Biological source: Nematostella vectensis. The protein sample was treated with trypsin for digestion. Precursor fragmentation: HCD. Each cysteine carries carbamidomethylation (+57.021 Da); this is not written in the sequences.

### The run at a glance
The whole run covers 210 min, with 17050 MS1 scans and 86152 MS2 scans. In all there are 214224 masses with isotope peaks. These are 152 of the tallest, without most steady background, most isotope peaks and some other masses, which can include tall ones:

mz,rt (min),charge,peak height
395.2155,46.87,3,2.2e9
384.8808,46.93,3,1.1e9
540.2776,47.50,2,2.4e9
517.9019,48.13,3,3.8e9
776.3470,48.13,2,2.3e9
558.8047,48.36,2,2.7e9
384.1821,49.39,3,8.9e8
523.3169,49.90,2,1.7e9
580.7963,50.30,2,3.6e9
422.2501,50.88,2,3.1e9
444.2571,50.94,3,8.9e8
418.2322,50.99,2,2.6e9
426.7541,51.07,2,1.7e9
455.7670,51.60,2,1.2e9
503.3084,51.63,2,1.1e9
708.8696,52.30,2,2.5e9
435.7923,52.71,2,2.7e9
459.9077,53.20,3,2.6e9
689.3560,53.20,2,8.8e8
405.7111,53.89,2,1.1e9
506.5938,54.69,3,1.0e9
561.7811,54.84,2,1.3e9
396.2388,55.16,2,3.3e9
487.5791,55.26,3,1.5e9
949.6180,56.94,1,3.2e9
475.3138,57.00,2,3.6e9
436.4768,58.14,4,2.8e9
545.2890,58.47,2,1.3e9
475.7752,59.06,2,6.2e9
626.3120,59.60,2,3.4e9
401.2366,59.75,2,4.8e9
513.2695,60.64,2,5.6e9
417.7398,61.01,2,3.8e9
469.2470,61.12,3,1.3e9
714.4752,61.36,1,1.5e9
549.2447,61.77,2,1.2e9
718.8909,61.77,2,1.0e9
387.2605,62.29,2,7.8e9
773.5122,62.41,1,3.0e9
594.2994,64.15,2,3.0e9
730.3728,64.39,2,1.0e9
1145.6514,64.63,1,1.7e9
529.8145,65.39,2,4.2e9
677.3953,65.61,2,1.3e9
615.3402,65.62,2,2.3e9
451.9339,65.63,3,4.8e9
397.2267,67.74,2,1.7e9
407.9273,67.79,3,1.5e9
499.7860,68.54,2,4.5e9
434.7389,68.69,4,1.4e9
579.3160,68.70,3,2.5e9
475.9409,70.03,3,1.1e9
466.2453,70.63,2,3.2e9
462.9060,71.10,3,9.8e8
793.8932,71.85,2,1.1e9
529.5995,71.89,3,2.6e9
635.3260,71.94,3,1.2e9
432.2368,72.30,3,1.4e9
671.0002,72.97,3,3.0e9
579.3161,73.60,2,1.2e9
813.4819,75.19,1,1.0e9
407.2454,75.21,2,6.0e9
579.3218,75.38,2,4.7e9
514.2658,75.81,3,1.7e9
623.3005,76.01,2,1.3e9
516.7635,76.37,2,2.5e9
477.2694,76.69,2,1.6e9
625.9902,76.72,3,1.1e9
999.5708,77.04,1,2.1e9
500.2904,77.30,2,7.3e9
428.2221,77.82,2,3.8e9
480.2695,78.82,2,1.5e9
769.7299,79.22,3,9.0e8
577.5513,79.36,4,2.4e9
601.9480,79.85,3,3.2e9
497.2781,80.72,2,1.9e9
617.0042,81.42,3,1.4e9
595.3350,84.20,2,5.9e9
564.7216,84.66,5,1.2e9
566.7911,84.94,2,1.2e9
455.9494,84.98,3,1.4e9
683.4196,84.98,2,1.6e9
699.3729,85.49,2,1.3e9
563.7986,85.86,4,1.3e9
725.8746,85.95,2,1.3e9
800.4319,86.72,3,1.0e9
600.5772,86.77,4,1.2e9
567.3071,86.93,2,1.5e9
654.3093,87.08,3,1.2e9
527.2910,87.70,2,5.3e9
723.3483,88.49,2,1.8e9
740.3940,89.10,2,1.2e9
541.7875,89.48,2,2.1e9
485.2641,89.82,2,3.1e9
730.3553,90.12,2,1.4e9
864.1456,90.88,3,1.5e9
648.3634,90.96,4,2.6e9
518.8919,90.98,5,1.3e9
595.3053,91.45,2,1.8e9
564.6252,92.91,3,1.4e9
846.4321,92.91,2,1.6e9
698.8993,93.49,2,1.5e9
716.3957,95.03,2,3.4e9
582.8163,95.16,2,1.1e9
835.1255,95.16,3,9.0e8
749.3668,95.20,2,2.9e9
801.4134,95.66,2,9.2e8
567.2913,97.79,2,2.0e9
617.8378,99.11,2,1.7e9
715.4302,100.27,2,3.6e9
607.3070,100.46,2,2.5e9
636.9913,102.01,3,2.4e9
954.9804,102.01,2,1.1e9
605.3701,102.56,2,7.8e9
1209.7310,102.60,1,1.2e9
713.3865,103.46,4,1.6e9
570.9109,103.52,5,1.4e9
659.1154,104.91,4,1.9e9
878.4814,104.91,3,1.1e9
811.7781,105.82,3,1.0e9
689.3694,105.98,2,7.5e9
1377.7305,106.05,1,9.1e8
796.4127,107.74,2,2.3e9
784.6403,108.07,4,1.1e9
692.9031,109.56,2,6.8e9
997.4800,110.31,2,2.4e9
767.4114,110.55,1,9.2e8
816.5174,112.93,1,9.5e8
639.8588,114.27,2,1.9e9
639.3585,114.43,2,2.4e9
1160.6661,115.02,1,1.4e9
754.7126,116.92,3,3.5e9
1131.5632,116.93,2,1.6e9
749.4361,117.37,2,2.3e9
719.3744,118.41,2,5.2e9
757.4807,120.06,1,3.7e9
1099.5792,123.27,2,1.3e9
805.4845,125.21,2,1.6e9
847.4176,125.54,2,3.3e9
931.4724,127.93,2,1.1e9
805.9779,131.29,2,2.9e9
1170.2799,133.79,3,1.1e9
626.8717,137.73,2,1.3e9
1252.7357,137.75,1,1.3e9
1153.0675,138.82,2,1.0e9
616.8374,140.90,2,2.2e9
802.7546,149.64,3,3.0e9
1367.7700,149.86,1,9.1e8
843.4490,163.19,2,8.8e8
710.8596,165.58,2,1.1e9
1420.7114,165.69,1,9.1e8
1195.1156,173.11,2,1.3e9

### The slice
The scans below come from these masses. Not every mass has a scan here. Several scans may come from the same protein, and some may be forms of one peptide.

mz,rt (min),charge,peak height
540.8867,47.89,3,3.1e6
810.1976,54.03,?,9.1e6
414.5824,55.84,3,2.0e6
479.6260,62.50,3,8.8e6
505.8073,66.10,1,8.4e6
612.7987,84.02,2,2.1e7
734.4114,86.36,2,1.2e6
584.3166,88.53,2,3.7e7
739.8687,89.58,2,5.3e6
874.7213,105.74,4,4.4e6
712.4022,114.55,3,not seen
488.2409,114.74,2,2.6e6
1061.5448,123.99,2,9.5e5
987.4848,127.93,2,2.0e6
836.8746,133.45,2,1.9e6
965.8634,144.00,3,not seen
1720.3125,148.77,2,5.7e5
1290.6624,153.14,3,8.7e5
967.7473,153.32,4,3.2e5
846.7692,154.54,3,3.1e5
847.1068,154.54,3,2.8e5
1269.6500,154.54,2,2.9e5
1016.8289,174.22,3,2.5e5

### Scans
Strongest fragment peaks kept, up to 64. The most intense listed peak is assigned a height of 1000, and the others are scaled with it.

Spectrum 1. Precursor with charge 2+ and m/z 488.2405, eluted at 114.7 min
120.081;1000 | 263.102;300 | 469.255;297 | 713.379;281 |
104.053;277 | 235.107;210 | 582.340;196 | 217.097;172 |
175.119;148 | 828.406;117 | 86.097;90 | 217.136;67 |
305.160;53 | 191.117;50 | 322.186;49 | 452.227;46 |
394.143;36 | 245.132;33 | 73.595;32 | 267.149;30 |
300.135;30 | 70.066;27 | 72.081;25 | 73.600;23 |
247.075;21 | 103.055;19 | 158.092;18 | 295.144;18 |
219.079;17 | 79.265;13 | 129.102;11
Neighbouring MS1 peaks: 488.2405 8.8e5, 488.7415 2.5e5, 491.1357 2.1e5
Likeliest peptide: FDMIFFR - near certain
Assigned peaks: 175.12 [y1+]; 322.19 [y2+]; 469.26 [y3+]; 582.34 [y4+]; 713.38 [y5+]; 828.41 [y6+]; 263.10 [b2+]; 394.14 [b3+]; 158.09 [y1-NH3+]; 305.16 [y2-NH3+]; 452.23 [y3-NH3+]; 235.11 [a2+]; 217.14 [int. MI-CO]; 219.08 [int. DM-CO]; 245.13 [int. MI]; 247.08 [int. DM]; 267.15 [int. FF-CO]; 295.14 [int. FF]; 86.10 [immonium L/I]; 104.05 [immonium M]; 120.08 [immonium F]

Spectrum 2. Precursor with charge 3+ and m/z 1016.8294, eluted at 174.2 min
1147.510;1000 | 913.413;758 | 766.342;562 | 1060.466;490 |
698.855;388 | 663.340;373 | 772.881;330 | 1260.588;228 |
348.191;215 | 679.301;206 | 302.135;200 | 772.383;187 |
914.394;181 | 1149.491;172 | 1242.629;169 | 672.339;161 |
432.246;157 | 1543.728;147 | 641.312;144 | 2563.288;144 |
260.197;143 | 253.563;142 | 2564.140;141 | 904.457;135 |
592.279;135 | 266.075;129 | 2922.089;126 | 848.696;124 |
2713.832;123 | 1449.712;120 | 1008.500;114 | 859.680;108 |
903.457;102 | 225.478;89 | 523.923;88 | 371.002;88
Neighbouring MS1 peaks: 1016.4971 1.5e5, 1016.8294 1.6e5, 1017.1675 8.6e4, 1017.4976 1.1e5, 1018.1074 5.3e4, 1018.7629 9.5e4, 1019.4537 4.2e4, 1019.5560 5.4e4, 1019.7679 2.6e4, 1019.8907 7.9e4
Likeliest peptide: TVFVNNLDPEITAEMLLSFFSSCGDIK with an M+1 precursor - very likely
Assigned peaks: 260.20 [y2+]; 432.25 [y4+]; 592.28 [y5+]; 679.30 [y6+]; 766.34 [y7+]; 913.41 [y8+]; 1060.47 [y9+]; 1147.51 [y10+]; 1260.59 [y11+]; 348.19 [b3+]; 903.46 [b8+]; 1242.63 [b11+]; 302.14 [int. TAE]; 641.31 [int. PEITAE]; 904.46 [b8+ M+1]

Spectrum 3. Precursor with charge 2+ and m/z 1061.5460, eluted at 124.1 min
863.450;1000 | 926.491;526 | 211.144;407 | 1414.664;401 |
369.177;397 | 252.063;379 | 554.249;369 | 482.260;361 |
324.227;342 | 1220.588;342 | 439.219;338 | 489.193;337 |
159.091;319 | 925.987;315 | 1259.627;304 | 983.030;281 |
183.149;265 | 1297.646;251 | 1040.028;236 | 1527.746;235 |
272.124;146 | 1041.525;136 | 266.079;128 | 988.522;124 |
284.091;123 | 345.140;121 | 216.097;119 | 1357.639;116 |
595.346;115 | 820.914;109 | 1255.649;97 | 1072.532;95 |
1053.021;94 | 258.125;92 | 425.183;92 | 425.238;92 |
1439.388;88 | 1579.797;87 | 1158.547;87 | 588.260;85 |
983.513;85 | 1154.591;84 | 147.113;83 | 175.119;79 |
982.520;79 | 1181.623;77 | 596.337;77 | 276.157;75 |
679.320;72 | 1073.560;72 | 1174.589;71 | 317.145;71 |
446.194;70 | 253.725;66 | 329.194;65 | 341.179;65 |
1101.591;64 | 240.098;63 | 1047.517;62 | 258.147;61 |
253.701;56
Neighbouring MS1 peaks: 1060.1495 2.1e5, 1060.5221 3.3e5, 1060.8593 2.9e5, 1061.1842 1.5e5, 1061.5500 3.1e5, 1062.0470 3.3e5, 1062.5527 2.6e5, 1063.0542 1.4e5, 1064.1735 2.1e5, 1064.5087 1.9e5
Likeliest peptide: [+43.0058]-DIPILLGHGNADPLVDYEK - very likely
Assigned peaks: 147.11 [y1+]; 276.16 [y2+]; 439.22 [y3+]; 554.25 [y4+]; 863.45 [y7+]; 1220.59 [y11+]; 1357.64 [y12+]; 679.32 [y12++]; 1414.66 [y13+]; 1527.75 [y14+]; 820.91 [y15++]; 925.99 [y17++]; 982.52 [y18++]; 272.12 [b2+]; 369.18 [b3+]; 482.26 [b4+]; 595.35 [b5+]; 1073.56 [b10+]; 1259.63 [b12+]; 258.15 [y2-H2O+]; 341.18 [a3+]; 1053.02 [prec-NH3++]; 183.15 [int. IP-CO]; 211.14 [int. IP]; 324.23 [int. IPI]; 425.24 [int. DPLV]; 926.49 [y17++ M+1]

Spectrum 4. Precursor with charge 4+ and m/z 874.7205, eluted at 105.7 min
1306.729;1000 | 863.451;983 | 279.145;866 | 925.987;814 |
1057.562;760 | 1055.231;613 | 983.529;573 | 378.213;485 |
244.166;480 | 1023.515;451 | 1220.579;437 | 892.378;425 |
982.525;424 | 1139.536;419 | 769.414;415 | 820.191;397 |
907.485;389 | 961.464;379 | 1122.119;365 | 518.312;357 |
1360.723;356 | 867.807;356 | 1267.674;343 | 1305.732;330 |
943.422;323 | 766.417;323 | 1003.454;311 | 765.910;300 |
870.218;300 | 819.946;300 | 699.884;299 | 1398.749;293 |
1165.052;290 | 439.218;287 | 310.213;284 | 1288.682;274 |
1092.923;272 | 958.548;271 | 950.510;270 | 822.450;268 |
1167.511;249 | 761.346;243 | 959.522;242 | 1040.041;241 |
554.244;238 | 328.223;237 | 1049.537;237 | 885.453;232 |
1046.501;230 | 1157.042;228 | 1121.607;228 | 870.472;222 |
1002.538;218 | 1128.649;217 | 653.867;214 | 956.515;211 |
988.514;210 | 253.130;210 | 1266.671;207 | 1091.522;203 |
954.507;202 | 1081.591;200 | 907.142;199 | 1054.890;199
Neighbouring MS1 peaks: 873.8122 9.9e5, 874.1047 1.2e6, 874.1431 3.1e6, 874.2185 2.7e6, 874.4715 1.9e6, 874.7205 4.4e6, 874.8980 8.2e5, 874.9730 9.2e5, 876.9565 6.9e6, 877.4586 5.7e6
Likeliest peptide: AFLSEVKPSITNKDIPILLGHGNADPLVDYEK with an M+2 precursor - very likely
Assigned peaks: 439.22 [y3+]; 554.24 [y4+]; 863.45 [y7+]; 1220.58 [y11+]; 925.99 [y17++]; 982.53 [y18++]; 1040.04 [y19++]; 907.14 [y25+++]; 1054.89 [y29+++]; 959.52 [b9+]; 765.91 [b14++]; 822.45 [b15++]; 1398.75 [b13-NH3+]; 699.88 [b13-NH3++]; 1128.65 [b21-H2O++]; 310.21 [int. PLV]; 766.42 [b14++ M+1]; 1055.23 [y29+++ M+1]

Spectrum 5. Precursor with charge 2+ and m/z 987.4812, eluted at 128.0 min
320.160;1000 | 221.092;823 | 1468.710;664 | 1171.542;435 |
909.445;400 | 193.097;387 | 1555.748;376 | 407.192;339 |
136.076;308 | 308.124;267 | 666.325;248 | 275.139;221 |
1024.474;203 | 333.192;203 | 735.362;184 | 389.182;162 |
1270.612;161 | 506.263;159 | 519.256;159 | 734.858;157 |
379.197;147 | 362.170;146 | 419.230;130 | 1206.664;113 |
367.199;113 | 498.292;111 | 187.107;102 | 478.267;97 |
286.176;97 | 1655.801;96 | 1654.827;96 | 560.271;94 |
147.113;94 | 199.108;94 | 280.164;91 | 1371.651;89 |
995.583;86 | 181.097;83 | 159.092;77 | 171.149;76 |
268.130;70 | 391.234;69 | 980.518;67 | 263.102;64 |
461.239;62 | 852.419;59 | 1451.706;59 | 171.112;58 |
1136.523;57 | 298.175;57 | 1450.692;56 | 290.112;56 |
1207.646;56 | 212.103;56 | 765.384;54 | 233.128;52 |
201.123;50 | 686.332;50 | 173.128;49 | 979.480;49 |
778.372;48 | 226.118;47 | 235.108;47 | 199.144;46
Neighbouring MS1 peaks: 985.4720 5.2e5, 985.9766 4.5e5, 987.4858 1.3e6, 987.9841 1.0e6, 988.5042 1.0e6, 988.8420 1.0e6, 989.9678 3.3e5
Likeliest peptide: GYVVSPTVFDGSVFGEWK - near certain
Assigned peaks: 147.11 [y1+]; 333.19 [y2+]; 519.26 [y4+]; 666.33 [y5+]; 852.42 [y7+]; 909.45 [y8+]; 1024.47 [y9+]; 1171.54 [y10+]; 1270.61 [y11+]; 1371.65 [y12+]; 686.33 [y12++]; 1468.71 [y13+]; 734.86 [y13++]; 1555.75 [y14+]; 778.37 [y14++]; 1654.83 [y15+]; 221.09 [b2+]; 320.16 [b3+]; 419.23 [b4+]; 506.26 [b5+]; 1450.69 [y13-H2O+]; 193.10 [a2+]; 391.23 [a4+]; 478.27 [a5+]; 171.11 [int. PT-CO]; 171.15 [int. VV-CO]; 173.13 [int. TV-CO]; 181.10 [int. PT-H2O]; 187.11 [int. VS]; 199.11 [int. PT]; 199.14 [int. VV]; 201.12 [int. TV]; 235.11 [int. FD-CO]; 263.10 [int. FD]; 280.16 [int. PTV-H2O]; 286.18 [int. VVS]; 298.18 [int. PTV]; 362.17 [int. VFD]; 560.27 [int. PTVFD]; 136.08 [immonium Y]; 159.09 [immonium W]; 735.36 [y13++ M+1]; 1451.71 [y13-H2O+ M+1]

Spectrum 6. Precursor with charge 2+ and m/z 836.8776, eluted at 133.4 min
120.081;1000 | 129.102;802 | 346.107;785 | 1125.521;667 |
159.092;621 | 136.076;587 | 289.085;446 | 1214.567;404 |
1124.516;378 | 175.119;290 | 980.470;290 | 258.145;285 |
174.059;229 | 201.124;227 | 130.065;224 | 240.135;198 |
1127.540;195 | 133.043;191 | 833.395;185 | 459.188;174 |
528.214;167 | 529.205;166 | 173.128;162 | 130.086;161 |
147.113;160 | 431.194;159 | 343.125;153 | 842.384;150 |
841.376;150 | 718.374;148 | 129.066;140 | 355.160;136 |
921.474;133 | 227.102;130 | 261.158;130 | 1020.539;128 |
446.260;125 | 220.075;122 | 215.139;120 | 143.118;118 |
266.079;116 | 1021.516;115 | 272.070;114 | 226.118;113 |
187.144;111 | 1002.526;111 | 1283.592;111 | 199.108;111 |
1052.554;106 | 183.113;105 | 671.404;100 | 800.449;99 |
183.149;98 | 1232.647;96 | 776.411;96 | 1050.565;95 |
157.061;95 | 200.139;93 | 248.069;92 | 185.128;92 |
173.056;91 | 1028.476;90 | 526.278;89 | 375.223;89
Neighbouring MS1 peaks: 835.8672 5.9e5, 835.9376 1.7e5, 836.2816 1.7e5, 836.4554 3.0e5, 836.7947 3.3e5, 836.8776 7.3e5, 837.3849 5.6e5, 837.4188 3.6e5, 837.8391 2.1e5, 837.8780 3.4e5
Likeliest peptide: [+42.0106]-MDGISFFDSNAAVEK - near certain
Assigned peaks: 147.11 [y1+]; 375.22 [y3+]; 446.26 [y4+]; 718.37 [y7+]; 833.40 [y8+]; 980.47 [y9+]; 1127.54 [y10+]; 1214.57 [y11+]; 174.06 [b1+]; 289.09 [b2+]; 346.11 [b3+]; 459.19 [b4+]; 129.10 [y1-H2O+]; 130.09 [y1-NH3+]; 258.15 [y2-H2O+]; 528.21 [b5-H2O+]; 431.19 [a4+]; 120.08 [immonium F]

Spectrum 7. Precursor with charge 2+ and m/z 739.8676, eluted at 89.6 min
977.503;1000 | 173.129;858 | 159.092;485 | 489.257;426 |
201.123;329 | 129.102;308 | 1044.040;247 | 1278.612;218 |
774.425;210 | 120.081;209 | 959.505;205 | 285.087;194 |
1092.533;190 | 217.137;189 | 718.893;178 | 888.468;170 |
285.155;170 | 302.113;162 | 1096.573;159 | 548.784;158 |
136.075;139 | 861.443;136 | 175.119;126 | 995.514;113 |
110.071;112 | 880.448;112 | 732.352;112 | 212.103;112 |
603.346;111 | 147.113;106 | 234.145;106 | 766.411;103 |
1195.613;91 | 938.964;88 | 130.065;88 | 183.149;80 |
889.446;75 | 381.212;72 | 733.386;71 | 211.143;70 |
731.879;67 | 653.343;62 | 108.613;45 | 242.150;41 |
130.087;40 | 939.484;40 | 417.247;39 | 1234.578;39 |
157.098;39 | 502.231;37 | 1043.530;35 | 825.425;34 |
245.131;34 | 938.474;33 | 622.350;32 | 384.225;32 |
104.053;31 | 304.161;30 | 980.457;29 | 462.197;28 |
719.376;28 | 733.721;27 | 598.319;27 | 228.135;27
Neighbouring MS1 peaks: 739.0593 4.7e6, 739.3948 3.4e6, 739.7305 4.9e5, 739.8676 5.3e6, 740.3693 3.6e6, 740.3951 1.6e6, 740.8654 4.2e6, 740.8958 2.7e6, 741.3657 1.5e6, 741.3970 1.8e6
Likeliest peptide: TVWDPNYSVIER - near certain
Assigned peaks: 175.12 [y1+]; 304.16 [y2+]; 417.25 [y3+]; 603.35 [y5+]; 766.41 [y6+]; 880.45 [y7+]; 977.50 [y8+]; 489.26 [y8++]; 1092.53 [y9+]; 1278.61 [y10+]; 201.12 [b2+]; 502.23 [b4+]; 959.51 [y8-H2O+]; 173.13 [a2+]; 212.10 [int. PN]; 302.11 [int. WD]; 462.20 [int. PNYS]; 136.08 [immonium Y]; 159.09 [immonium W]

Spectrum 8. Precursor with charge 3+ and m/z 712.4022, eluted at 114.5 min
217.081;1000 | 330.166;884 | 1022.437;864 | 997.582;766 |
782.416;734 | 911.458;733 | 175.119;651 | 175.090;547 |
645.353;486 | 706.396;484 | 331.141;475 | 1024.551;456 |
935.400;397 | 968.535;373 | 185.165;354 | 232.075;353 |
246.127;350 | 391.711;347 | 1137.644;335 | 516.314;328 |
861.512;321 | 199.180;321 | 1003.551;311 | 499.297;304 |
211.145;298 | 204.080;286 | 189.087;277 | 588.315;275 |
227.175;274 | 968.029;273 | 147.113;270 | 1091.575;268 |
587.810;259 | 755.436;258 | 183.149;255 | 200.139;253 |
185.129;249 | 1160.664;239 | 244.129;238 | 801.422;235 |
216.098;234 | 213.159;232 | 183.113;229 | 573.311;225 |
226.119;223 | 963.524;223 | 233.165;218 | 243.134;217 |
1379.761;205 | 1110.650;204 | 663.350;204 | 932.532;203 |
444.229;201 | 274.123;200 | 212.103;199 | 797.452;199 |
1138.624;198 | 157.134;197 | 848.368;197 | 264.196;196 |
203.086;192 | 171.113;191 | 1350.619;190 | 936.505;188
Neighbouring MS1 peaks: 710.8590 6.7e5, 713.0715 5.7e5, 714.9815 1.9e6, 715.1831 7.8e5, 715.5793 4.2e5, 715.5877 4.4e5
Likeliest peptide: KASQQVLLELLEHELVER with an M+1 precursor - near certain
Assigned peaks: 175.12 [y1+]; 516.31 [y4+]; 645.35 [y5+]; 782.42 [y6+]; 391.71 [y6++]; 911.46 [y7+]; 1024.55 [y8+]; 1379.76 [y11+]; 968.03 [y16++]; 1003.55 [y17++]; 200.14 [b2+]; 755.44 [b7+]; 1110.65 [b10+]; 183.11 [b2-NH3+]; 801.42 [b14-NH3++]; 706.40 [prec-NH3+++]; 968.54 [y16++ M+1]

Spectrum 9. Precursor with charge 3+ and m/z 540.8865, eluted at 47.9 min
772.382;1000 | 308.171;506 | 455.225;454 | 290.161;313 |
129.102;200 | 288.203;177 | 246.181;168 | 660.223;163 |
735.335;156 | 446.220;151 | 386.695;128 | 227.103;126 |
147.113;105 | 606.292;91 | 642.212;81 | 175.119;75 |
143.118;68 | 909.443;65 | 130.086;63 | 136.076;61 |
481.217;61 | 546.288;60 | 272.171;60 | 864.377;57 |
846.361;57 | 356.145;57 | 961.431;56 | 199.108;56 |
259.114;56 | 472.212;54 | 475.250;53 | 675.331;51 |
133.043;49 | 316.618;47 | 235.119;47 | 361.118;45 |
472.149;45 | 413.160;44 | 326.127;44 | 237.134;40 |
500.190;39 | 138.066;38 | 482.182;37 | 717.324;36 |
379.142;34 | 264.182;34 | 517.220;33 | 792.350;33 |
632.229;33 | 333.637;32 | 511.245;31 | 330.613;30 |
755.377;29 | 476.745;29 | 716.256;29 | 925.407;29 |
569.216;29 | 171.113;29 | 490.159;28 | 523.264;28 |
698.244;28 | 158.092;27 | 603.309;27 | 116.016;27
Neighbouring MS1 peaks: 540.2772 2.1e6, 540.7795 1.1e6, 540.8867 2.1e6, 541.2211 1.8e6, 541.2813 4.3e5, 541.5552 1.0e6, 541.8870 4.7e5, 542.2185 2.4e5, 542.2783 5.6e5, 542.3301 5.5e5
Likeliest peptide: MGHSSCPEEMNDVK - near certain
Assigned peaks: 147.11 [y1+]; 246.18 [y2+]; 475.25 [y4+]; 606.29 [y5+]; 735.34 [y6+]; 864.38 [y7+]; 961.43 [y8+]; 481.22 [y8++]; 326.13 [b3+]; 413.16 [b4+]; 500.19 [b5+]; 660.22 [b6+]; 330.61 [b6++]; 379.14 [b7++]; 129.10 [y1-H2O+]; 130.09 [y1-NH3+]; 717.32 [y6-H2O+]; 846.36 [y7-H2O+]; 472.21 [y8-H2O++]; 482.18 [b5-H2O+]; 642.21 [b6-H2O+]; 632.23 [a6+]; 356.15 [int. PEE]; 361.12 [int. MND]; 490.16 [int. EMND]; 716.26 [int. PEEMND]; 133.04 [immonium C(cam)]

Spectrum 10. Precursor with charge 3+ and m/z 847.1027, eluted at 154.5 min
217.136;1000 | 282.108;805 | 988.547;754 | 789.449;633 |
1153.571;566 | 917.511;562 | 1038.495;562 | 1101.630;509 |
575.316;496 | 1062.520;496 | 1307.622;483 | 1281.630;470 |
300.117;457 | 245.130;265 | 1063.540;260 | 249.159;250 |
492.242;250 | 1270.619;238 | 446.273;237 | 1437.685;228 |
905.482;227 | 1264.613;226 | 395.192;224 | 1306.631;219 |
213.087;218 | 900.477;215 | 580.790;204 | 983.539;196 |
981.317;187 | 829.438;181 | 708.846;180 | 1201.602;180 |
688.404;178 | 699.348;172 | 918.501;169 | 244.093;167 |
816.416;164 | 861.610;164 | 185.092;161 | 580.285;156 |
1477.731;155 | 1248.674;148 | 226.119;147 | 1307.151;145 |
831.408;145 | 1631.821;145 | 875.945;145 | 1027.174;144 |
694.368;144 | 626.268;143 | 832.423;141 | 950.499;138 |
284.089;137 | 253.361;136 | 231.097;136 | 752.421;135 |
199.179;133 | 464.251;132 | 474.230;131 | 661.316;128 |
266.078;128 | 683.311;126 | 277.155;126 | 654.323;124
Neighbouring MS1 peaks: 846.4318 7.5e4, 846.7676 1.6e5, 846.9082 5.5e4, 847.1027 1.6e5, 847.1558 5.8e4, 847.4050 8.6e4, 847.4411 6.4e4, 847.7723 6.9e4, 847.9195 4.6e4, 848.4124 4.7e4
Likeliest peptide: IYGSAIVNEDPFMLAQTLEWIK with an M+1 precursor - near certain
Assigned peaks: 446.27 [y3+]; 575.32 [y4+]; 688.40 [y5+]; 789.45 [y6+]; 917.51 [y7+]; 988.55 [y8+]; 1101.63 [y9+]; 277.16 [b2+]; 492.24 [b5+]; 1062.52 [b10+]; 1306.63 [b12+]; 1437.69 [b13+]; 900.48 [y7-NH3+]; 474.23 [b5-H2O+]; 249.16 [a2+]; 464.25 [a5+]

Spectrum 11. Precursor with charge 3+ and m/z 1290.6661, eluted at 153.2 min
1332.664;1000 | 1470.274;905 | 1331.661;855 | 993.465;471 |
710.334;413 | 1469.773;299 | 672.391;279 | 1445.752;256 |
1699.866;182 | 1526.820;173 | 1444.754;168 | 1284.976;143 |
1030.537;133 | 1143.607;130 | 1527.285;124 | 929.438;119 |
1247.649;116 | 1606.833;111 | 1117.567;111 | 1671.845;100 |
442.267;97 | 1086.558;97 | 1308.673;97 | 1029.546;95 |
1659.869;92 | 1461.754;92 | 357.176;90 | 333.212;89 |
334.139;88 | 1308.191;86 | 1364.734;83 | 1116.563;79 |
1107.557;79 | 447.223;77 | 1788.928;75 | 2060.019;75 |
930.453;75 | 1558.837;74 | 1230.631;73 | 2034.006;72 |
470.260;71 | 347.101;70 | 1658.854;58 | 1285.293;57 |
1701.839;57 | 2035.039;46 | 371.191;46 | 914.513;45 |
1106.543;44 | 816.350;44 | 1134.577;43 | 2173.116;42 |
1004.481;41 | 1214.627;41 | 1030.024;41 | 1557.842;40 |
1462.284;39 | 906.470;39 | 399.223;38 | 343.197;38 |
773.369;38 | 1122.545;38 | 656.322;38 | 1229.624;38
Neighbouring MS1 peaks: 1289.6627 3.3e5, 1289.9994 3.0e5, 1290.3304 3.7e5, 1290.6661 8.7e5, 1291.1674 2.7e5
Likeliest peptide: VAEGLGECLPNLESIILTN[+0.9840]NAMQELKDLEPLESVK with an M+2 precursor - toss-up; or VAEGLGECLPNLESIILTNN[+0.9840]AMQELKDLEPLESVK with an M+2 precursor - toss-up; or VAEGLGECLPNLESIILTNNAMQ[+0.9840]ELKDLEPLESVK with an M+2 precursor - long shot
Assigned peaks, assuming the first: 333.21 [y3+]; 672.39 [y6+]; 914.51 [y8+]; 1029.55 [y9+]; 1658.85 [y14+]; 2060.02 [y18+]; 2173.12 [y19+]; 1143.61 [y20++]; 1308.19 [y23++]; 1364.73 [y24++]; 1470.27 [y26++]; 1526.82 [y27++]; 1606.83 [y28++]; 1699.87 [y30++]; 357.18 [b4+]; 470.26 [b5+]; 656.32 [b7+]; 816.35 [b8+]; 929.44 [b9+]; 1134.58 [y20-H2O++]; 1461.75 [y26-NH3++]; 1122.55 [b11-H2O+]; 442.27 [a5+]; 347.10 [int. GEC]; 371.19 [int. QEL]; 1659.87 [y14+ M+1]

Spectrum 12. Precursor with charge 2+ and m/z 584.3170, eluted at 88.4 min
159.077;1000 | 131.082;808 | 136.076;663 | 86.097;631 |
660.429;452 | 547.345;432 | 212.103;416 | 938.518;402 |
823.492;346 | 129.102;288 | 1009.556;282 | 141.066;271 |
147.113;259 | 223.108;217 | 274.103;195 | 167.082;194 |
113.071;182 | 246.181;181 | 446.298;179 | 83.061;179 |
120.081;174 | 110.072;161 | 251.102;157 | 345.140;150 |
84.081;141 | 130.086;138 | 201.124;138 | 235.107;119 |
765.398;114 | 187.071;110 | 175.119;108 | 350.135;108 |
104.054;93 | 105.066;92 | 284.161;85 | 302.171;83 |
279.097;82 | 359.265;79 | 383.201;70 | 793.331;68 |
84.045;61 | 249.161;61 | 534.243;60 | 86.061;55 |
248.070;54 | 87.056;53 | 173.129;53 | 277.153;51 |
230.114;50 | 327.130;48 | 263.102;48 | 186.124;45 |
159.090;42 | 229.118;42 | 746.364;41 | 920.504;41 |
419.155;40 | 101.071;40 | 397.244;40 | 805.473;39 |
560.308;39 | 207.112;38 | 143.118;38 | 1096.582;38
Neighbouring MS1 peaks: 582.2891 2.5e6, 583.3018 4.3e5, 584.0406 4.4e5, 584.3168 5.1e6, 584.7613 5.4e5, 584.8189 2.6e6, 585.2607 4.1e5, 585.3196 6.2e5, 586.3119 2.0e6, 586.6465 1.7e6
Likeliest peptide: ASADYLTSLVK - near certain
Assigned peaks: 147.11 [y1+]; 246.18 [y2+]; 359.27 [y3+]; 446.30 [y4+]; 547.35 [y5+]; 660.43 [y6+]; 823.49 [y7+]; 938.52 [y8+]; 1009.56 [y9+]; 1096.58 [y10+]; 159.08 [b2+]; 230.11 [b3+]; 345.14 [b4+]; 129.10 [y1-H2O+]; 130.09 [y1-NH3+]; 920.50 [y8-H2O+]; 141.07 [b2-H2O+]; 212.10 [b3-H2O+]; 327.13 [b4-H2O+]; 131.08 [a2+]; 173.13 [int. SL-CO]; 187.07 [int. AD]; 201.12 [int. SL]; 249.16 [int. YL-CO]; 251.10 [int. DY-CO]; 274.10 [int. SAD]; 277.15 [int. YL]; 279.10 [int. DY]; 284.16 [int. LTS-H2O]; 302.17 [int. LTS]; 350.14 [int. ADY]; 84.08 [immonium K-NH3]; 86.10 [immonium L/I]; 136.08 [immonium Y]

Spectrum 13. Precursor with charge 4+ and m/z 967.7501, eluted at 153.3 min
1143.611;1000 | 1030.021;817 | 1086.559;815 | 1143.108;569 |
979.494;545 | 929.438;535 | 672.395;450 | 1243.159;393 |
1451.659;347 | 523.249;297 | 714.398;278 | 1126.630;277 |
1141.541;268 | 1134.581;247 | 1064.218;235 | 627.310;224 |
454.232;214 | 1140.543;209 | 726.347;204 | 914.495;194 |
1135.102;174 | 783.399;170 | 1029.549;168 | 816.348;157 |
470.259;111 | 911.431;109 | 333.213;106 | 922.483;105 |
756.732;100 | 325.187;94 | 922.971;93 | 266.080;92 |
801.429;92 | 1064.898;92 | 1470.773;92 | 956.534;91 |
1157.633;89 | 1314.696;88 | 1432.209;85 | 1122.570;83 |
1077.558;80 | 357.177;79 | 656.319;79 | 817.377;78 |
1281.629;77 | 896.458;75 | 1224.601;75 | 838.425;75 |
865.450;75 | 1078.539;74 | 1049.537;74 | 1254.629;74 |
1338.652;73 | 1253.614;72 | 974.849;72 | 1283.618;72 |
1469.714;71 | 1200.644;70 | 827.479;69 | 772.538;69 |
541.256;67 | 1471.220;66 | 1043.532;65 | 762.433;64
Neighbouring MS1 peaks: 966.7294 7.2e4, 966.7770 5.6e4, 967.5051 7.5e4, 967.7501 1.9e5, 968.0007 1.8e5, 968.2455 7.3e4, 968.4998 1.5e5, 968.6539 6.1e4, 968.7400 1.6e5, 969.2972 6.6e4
Likeliest peptide: VAEGLGECLPNLESIILTNNAMQELKDLEPLESVK with an M+1 precursor - near certain
Assigned peaks: 333.21 [y3+]; 672.40 [y6+]; 801.43 [y7+]; 1029.55 [y9+]; 1157.63 [y10+]; 865.45 [y15++]; 922.48 [y16++]; 979.49 [y17++]; 1030.02 [y18++]; 1086.56 [y19++]; 1143.11 [y20++]; 1243.16 [y22++]; 357.18 [b4+]; 470.26 [b5+]; 656.32 [b7+]; 816.35 [b8+]; 929.44 [b9+]; 1140.54 [b11+]; 1253.61 [b12+]; 1469.71 [b14+]; 1077.56 [y19-H2O++]; 1134.58 [y20-NH3++]; 911.43 [b9-H2O+]; 1451.66 [b14-H2O+]; 325.19 [int. LPN]; 454.23 [int. PNLE]; 541.26 [int. PNLES]; 1141.54 [b11+ M+1]; 1143.61 [y20++ M+1]

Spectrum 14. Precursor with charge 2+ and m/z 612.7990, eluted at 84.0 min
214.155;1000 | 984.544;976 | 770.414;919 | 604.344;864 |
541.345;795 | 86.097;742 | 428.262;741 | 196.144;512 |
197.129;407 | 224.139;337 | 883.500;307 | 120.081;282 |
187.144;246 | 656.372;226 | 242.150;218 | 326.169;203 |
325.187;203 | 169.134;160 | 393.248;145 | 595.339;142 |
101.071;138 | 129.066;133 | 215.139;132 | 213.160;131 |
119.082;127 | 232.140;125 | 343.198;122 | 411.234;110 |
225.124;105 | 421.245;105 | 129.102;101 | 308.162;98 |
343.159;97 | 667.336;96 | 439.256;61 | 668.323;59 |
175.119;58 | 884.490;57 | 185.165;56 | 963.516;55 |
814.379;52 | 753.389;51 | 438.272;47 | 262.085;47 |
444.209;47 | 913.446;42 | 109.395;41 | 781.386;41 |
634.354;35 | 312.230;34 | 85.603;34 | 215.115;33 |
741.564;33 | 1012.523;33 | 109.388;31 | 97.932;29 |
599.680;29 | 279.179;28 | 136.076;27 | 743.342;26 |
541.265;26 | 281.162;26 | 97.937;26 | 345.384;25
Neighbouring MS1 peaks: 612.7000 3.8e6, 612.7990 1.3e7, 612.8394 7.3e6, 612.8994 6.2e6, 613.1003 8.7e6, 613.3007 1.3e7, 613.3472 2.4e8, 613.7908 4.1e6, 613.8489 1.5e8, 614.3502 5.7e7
Likeliest peptide: unknown

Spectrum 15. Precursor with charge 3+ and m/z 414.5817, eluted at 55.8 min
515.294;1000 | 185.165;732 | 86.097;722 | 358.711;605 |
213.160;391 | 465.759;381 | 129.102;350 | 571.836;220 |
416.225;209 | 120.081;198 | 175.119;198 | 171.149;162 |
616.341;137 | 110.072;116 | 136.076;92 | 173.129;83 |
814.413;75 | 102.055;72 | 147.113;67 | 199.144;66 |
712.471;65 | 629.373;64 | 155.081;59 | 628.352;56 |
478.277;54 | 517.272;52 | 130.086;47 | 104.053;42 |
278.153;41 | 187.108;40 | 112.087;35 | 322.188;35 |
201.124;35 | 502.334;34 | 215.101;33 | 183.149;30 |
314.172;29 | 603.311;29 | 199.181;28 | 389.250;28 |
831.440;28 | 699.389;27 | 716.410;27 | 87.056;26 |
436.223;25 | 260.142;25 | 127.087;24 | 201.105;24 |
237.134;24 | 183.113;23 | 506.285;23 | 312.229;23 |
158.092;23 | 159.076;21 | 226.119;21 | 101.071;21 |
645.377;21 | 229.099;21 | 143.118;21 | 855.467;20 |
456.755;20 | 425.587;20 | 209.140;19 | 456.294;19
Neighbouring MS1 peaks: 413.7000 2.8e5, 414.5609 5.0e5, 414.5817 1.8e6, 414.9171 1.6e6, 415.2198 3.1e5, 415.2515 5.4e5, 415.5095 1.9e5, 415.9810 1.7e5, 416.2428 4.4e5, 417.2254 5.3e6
Likeliest peptide: VLVVDAGGSLRR - near certain
Assigned peaks: 175.12 [y1+]; 645.38 [y6+]; 716.41 [y7+]; 358.71 [y7++]; 831.44 [y8+]; 416.23 [y8++]; 465.76 [y9++]; 515.29 [y10++]; 571.84 [y11++]; 213.16 [b2+]; 312.23 [b3+]; 158.09 [y1-NH3+]; 628.35 [y6-NH3+]; 699.39 [y7-NH3+]; 814.41 [y8-NH3+]; 456.76 [y9-H2O++]; 506.29 [y10-H2O++]; 185.17 [a2+]; 171.15 [int. VV-CO]; 173.13 [int. SL-CO]; 183.11 [int. SL-H2O]; 187.11 [int. VD-CO]; 199.14 [int. VV]; 201.12 [int. SL]; 215.10 [int. VD]; 314.17 [int. VVD]; 86.10 [immonium L/I]; 112.09 [immonium R-NH3]

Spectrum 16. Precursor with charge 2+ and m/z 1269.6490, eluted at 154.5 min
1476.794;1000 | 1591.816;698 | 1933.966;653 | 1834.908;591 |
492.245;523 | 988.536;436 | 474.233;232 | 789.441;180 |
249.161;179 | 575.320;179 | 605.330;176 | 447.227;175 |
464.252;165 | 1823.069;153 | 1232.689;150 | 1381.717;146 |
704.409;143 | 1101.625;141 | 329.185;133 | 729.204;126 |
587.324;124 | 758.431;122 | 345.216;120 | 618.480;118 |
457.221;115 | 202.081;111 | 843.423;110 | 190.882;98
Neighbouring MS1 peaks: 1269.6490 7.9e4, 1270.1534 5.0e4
Likeliest peptide: IYGSAIVNEDPFMLAQTLEWIK - very likely
Assigned peaks: 575.32 [y4+]; 789.44 [y6+]; 988.54 [y8+]; 1101.63 [y9+]; 1232.69 [y10+]; 1476.79 [y12+]; 1591.82 [y13+]; 1834.91 [y15+]; 1933.97 [y16+]; 492.25 [b5+]; 605.33 [b6+]; 704.41 [b7+]; 474.23 [b5-H2O+]; 587.32 [b6-H2O+]; 249.16 [a2+]; 464.25 [a5+]; 329.19 [int. GSAI]

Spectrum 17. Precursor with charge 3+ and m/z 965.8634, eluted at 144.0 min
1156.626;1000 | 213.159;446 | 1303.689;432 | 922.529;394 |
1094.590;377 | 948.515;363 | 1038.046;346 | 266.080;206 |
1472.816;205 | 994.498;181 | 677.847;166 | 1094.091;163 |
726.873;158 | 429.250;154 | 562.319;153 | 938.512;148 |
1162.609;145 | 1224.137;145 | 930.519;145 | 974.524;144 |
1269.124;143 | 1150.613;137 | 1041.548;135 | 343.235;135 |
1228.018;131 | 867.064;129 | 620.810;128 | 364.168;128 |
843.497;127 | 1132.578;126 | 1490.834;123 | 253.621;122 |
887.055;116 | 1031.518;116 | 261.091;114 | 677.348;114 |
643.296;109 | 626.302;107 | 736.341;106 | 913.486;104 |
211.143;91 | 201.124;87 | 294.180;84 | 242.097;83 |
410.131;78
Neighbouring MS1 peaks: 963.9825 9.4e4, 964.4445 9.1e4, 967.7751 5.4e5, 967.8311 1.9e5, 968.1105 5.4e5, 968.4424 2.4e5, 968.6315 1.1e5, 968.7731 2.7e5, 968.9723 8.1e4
Likeliest peptide: VLFSFIGEVEDLKLFPESPAITVQSK with an M+2 precursor - very likely
Assigned peaks: 562.32 [y5+]; 843.50 [y8+]; 930.52 [y9+]; 1156.63 [y11+]; 1303.69 [y12+]; 1094.09 [y20++]; 1150.61 [y21++]; 1224.14 [y22++]; 213.16 [b2+]; 913.49 [y9-NH3+]; 1041.55 [y10-H2O+]; 429.25 [b4-H2O+]; 974.52 [b9-H2O+]; 1094.59 [y20++ M+1]

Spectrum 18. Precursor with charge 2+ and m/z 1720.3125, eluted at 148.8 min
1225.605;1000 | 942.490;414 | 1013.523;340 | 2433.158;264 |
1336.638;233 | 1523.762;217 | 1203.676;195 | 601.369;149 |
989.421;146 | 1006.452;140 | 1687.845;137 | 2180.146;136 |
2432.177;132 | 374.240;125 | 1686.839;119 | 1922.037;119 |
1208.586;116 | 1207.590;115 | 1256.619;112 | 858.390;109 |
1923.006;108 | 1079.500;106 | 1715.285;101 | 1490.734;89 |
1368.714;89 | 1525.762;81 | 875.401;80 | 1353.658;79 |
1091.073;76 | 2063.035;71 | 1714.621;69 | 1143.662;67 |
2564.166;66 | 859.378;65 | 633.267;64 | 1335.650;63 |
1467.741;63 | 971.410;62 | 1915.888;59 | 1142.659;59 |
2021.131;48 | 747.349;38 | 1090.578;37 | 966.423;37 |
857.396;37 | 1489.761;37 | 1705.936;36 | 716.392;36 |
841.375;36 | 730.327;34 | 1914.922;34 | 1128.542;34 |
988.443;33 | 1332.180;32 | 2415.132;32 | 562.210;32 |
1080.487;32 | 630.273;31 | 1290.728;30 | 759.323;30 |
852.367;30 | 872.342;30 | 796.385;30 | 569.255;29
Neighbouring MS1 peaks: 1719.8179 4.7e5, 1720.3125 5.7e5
Likeliest peptide: VTLNMGMQMPSWFDIYGLQPDAPEDQVNIK with an M+2 precursor - very likely
Assigned peaks: 374.24 [y3+]; 601.37 [y5+]; 716.39 [y6+]; 942.49 [y8+]; 1013.52 [y9+]; 1128.54 [y10+]; 1225.61 [y11+]; 1353.66 [y12+]; 1523.76 [y14+]; 1686.84 [y15+]; 1914.92 [y17+]; 2432.18 [y21+]; 747.35 [b7+]; 875.40 [b8+]; 1006.45 [b9+]; 1207.59 [y11-H2O+]; 1208.59 [y11-NH3+]; 1335.65 [y12-H2O+]; 1336.64 [y12-NH3+]; 2415.13 [y21-NH3+]; 730.33 [b7-NH3+]; 857.40 [b8-H2O+]; 858.39 [b8-NH3+]; 988.44 [b9-H2O+]; 989.42 [b9-NH3+]; 569.26 [int. PEDQV]; 633.27 [int. PSWFD]; 1687.85 [y15+ M+1]

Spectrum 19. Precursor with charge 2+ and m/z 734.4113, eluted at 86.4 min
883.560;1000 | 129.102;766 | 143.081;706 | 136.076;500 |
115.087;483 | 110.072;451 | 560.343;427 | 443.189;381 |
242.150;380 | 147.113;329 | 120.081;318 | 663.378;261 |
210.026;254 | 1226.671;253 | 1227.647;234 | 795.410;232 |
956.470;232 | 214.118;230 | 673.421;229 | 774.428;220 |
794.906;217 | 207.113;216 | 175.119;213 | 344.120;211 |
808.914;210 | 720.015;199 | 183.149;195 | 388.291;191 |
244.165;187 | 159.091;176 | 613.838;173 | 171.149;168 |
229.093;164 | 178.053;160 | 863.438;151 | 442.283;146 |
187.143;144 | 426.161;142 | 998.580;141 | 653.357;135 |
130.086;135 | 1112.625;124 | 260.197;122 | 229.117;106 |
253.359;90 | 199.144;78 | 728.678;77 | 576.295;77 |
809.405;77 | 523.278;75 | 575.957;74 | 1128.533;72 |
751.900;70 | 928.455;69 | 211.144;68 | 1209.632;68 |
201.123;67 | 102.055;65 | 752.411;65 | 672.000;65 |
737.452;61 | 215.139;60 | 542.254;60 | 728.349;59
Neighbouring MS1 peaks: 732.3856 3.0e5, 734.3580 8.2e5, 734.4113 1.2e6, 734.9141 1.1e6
Likeliest peptide: no confident match

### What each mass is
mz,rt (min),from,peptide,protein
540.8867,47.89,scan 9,MGHSSCPEEMNDVK,palmitoyl-protein hydrolase (A7SM87)
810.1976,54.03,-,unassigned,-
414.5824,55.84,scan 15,VLVVDAGGSLRR,4-hydroxy-4-methyl-2-oxoglutarate aldolase (A7STJ3)
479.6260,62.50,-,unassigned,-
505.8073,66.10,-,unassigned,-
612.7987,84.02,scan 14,unassigned,-
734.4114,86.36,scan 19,unassigned,-
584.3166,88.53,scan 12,ASADYLTSLVK,palmitoyl-protein hydrolase (A7SM87)
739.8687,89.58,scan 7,TVWDPNYSVIER,Methyltransferase domain-containing protein (A7SY09)
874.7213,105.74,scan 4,AFLSEVKPSITNKDIPILLGHGNADPLVDYEK with an M+2 precursor,palmitoyl-protein hydrolase (A7SM87)
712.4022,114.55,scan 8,KASQQVLLELLEHELVER with an M+1 precursor,Serine/threonine-protein phosphatase 4 regulatory subunit 1 (A7SGX4)
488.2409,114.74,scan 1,FDMIFFR,Methyltransferase domain-containing protein (A7SY09)
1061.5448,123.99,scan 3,[+43.0058]-DIPILLGHGNADPLVDYEK,palmitoyl-protein hydrolase (A7SM87)
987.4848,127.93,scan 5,GYVVSPTVFDGSVFGEWK,Methyltransferase domain-containing protein (A7SY09)
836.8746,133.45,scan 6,[+42.0106]-MDGISFFDSNAAVEK,Methyltransferase domain-containing protein (A7SY09)
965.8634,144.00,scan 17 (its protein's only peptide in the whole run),VLFSFIGEVEDLKLFPESPAITVQSK with an M+2 precursor,RRM domain-containing protein (A7RX62) (rests on one peptide)
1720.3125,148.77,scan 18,VTLNMGMQMPSWFDIYGLQPDAPEDQVNIK with an M+2 precursor,palmitoyl-protein hydrolase (A7SM87)
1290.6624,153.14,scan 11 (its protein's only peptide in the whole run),VAEGLGECLPNLESIILTN[+0.9840]NAMQELKDLEPLESVK with an M+2 precursor (uncertain),U2A'/phosphoprotein 32 family A C-terminal domain-containing protein (A7RTT8) (rests on one peptide)
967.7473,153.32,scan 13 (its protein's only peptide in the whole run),VAEGLGECLPNLESIILTNNAMQELKDLEPLESVK with an M+1 precursor,U2A'/phosphoprotein 32 family A C-terminal domain-containing protein (A7RTT8) (rests on one peptide)
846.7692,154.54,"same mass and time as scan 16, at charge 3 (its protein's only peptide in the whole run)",IYGSAIVNEDPFMLAQTLEWIK,Uncharacterized protein (A7RVD8) (rests on one peptide)
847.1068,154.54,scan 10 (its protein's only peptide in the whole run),IYGSAIVNEDPFMLAQTLEWIK with an M+1 precursor,Uncharacterized protein (A7RVD8) (rests on one peptide)
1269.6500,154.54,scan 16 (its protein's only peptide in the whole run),IYGSAIVNEDPFMLAQTLEWIK,Uncharacterized protein (A7RVD8) (rests on one peptide)
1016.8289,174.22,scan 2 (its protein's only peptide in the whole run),TVFVNNLDPEITAEMLLSFFSSCGDIK with an M+1 precursor,RRM domain-containing protein (A7RX62) (rests on one peptide)

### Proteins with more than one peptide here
- Scans 1, 5, 6 and 7: 4 peptides of Methyltransferase domain-containing protein (NEMVEDRAFT_v1g248028, A7SY09). These scans cover residues 1-15, 32-49, 144-150 and 170-181 of its 252 residues.
- Scans 2 and 17: 2 peptides of RRM domain-containing protein (NEMVEDRAFT_v1g203470, A7RX62). These scans cover residues 29-54 and 162-188 of its 686 residues.
- Scans 3, 4, 9, 12 and 18: 5 peptides of palmitoyl-protein hydrolase (NEMVEDRAFT_v1g230518, A7SM87). These scans cover residues 50-90, 140-171 and 195-208 of its 218 residues.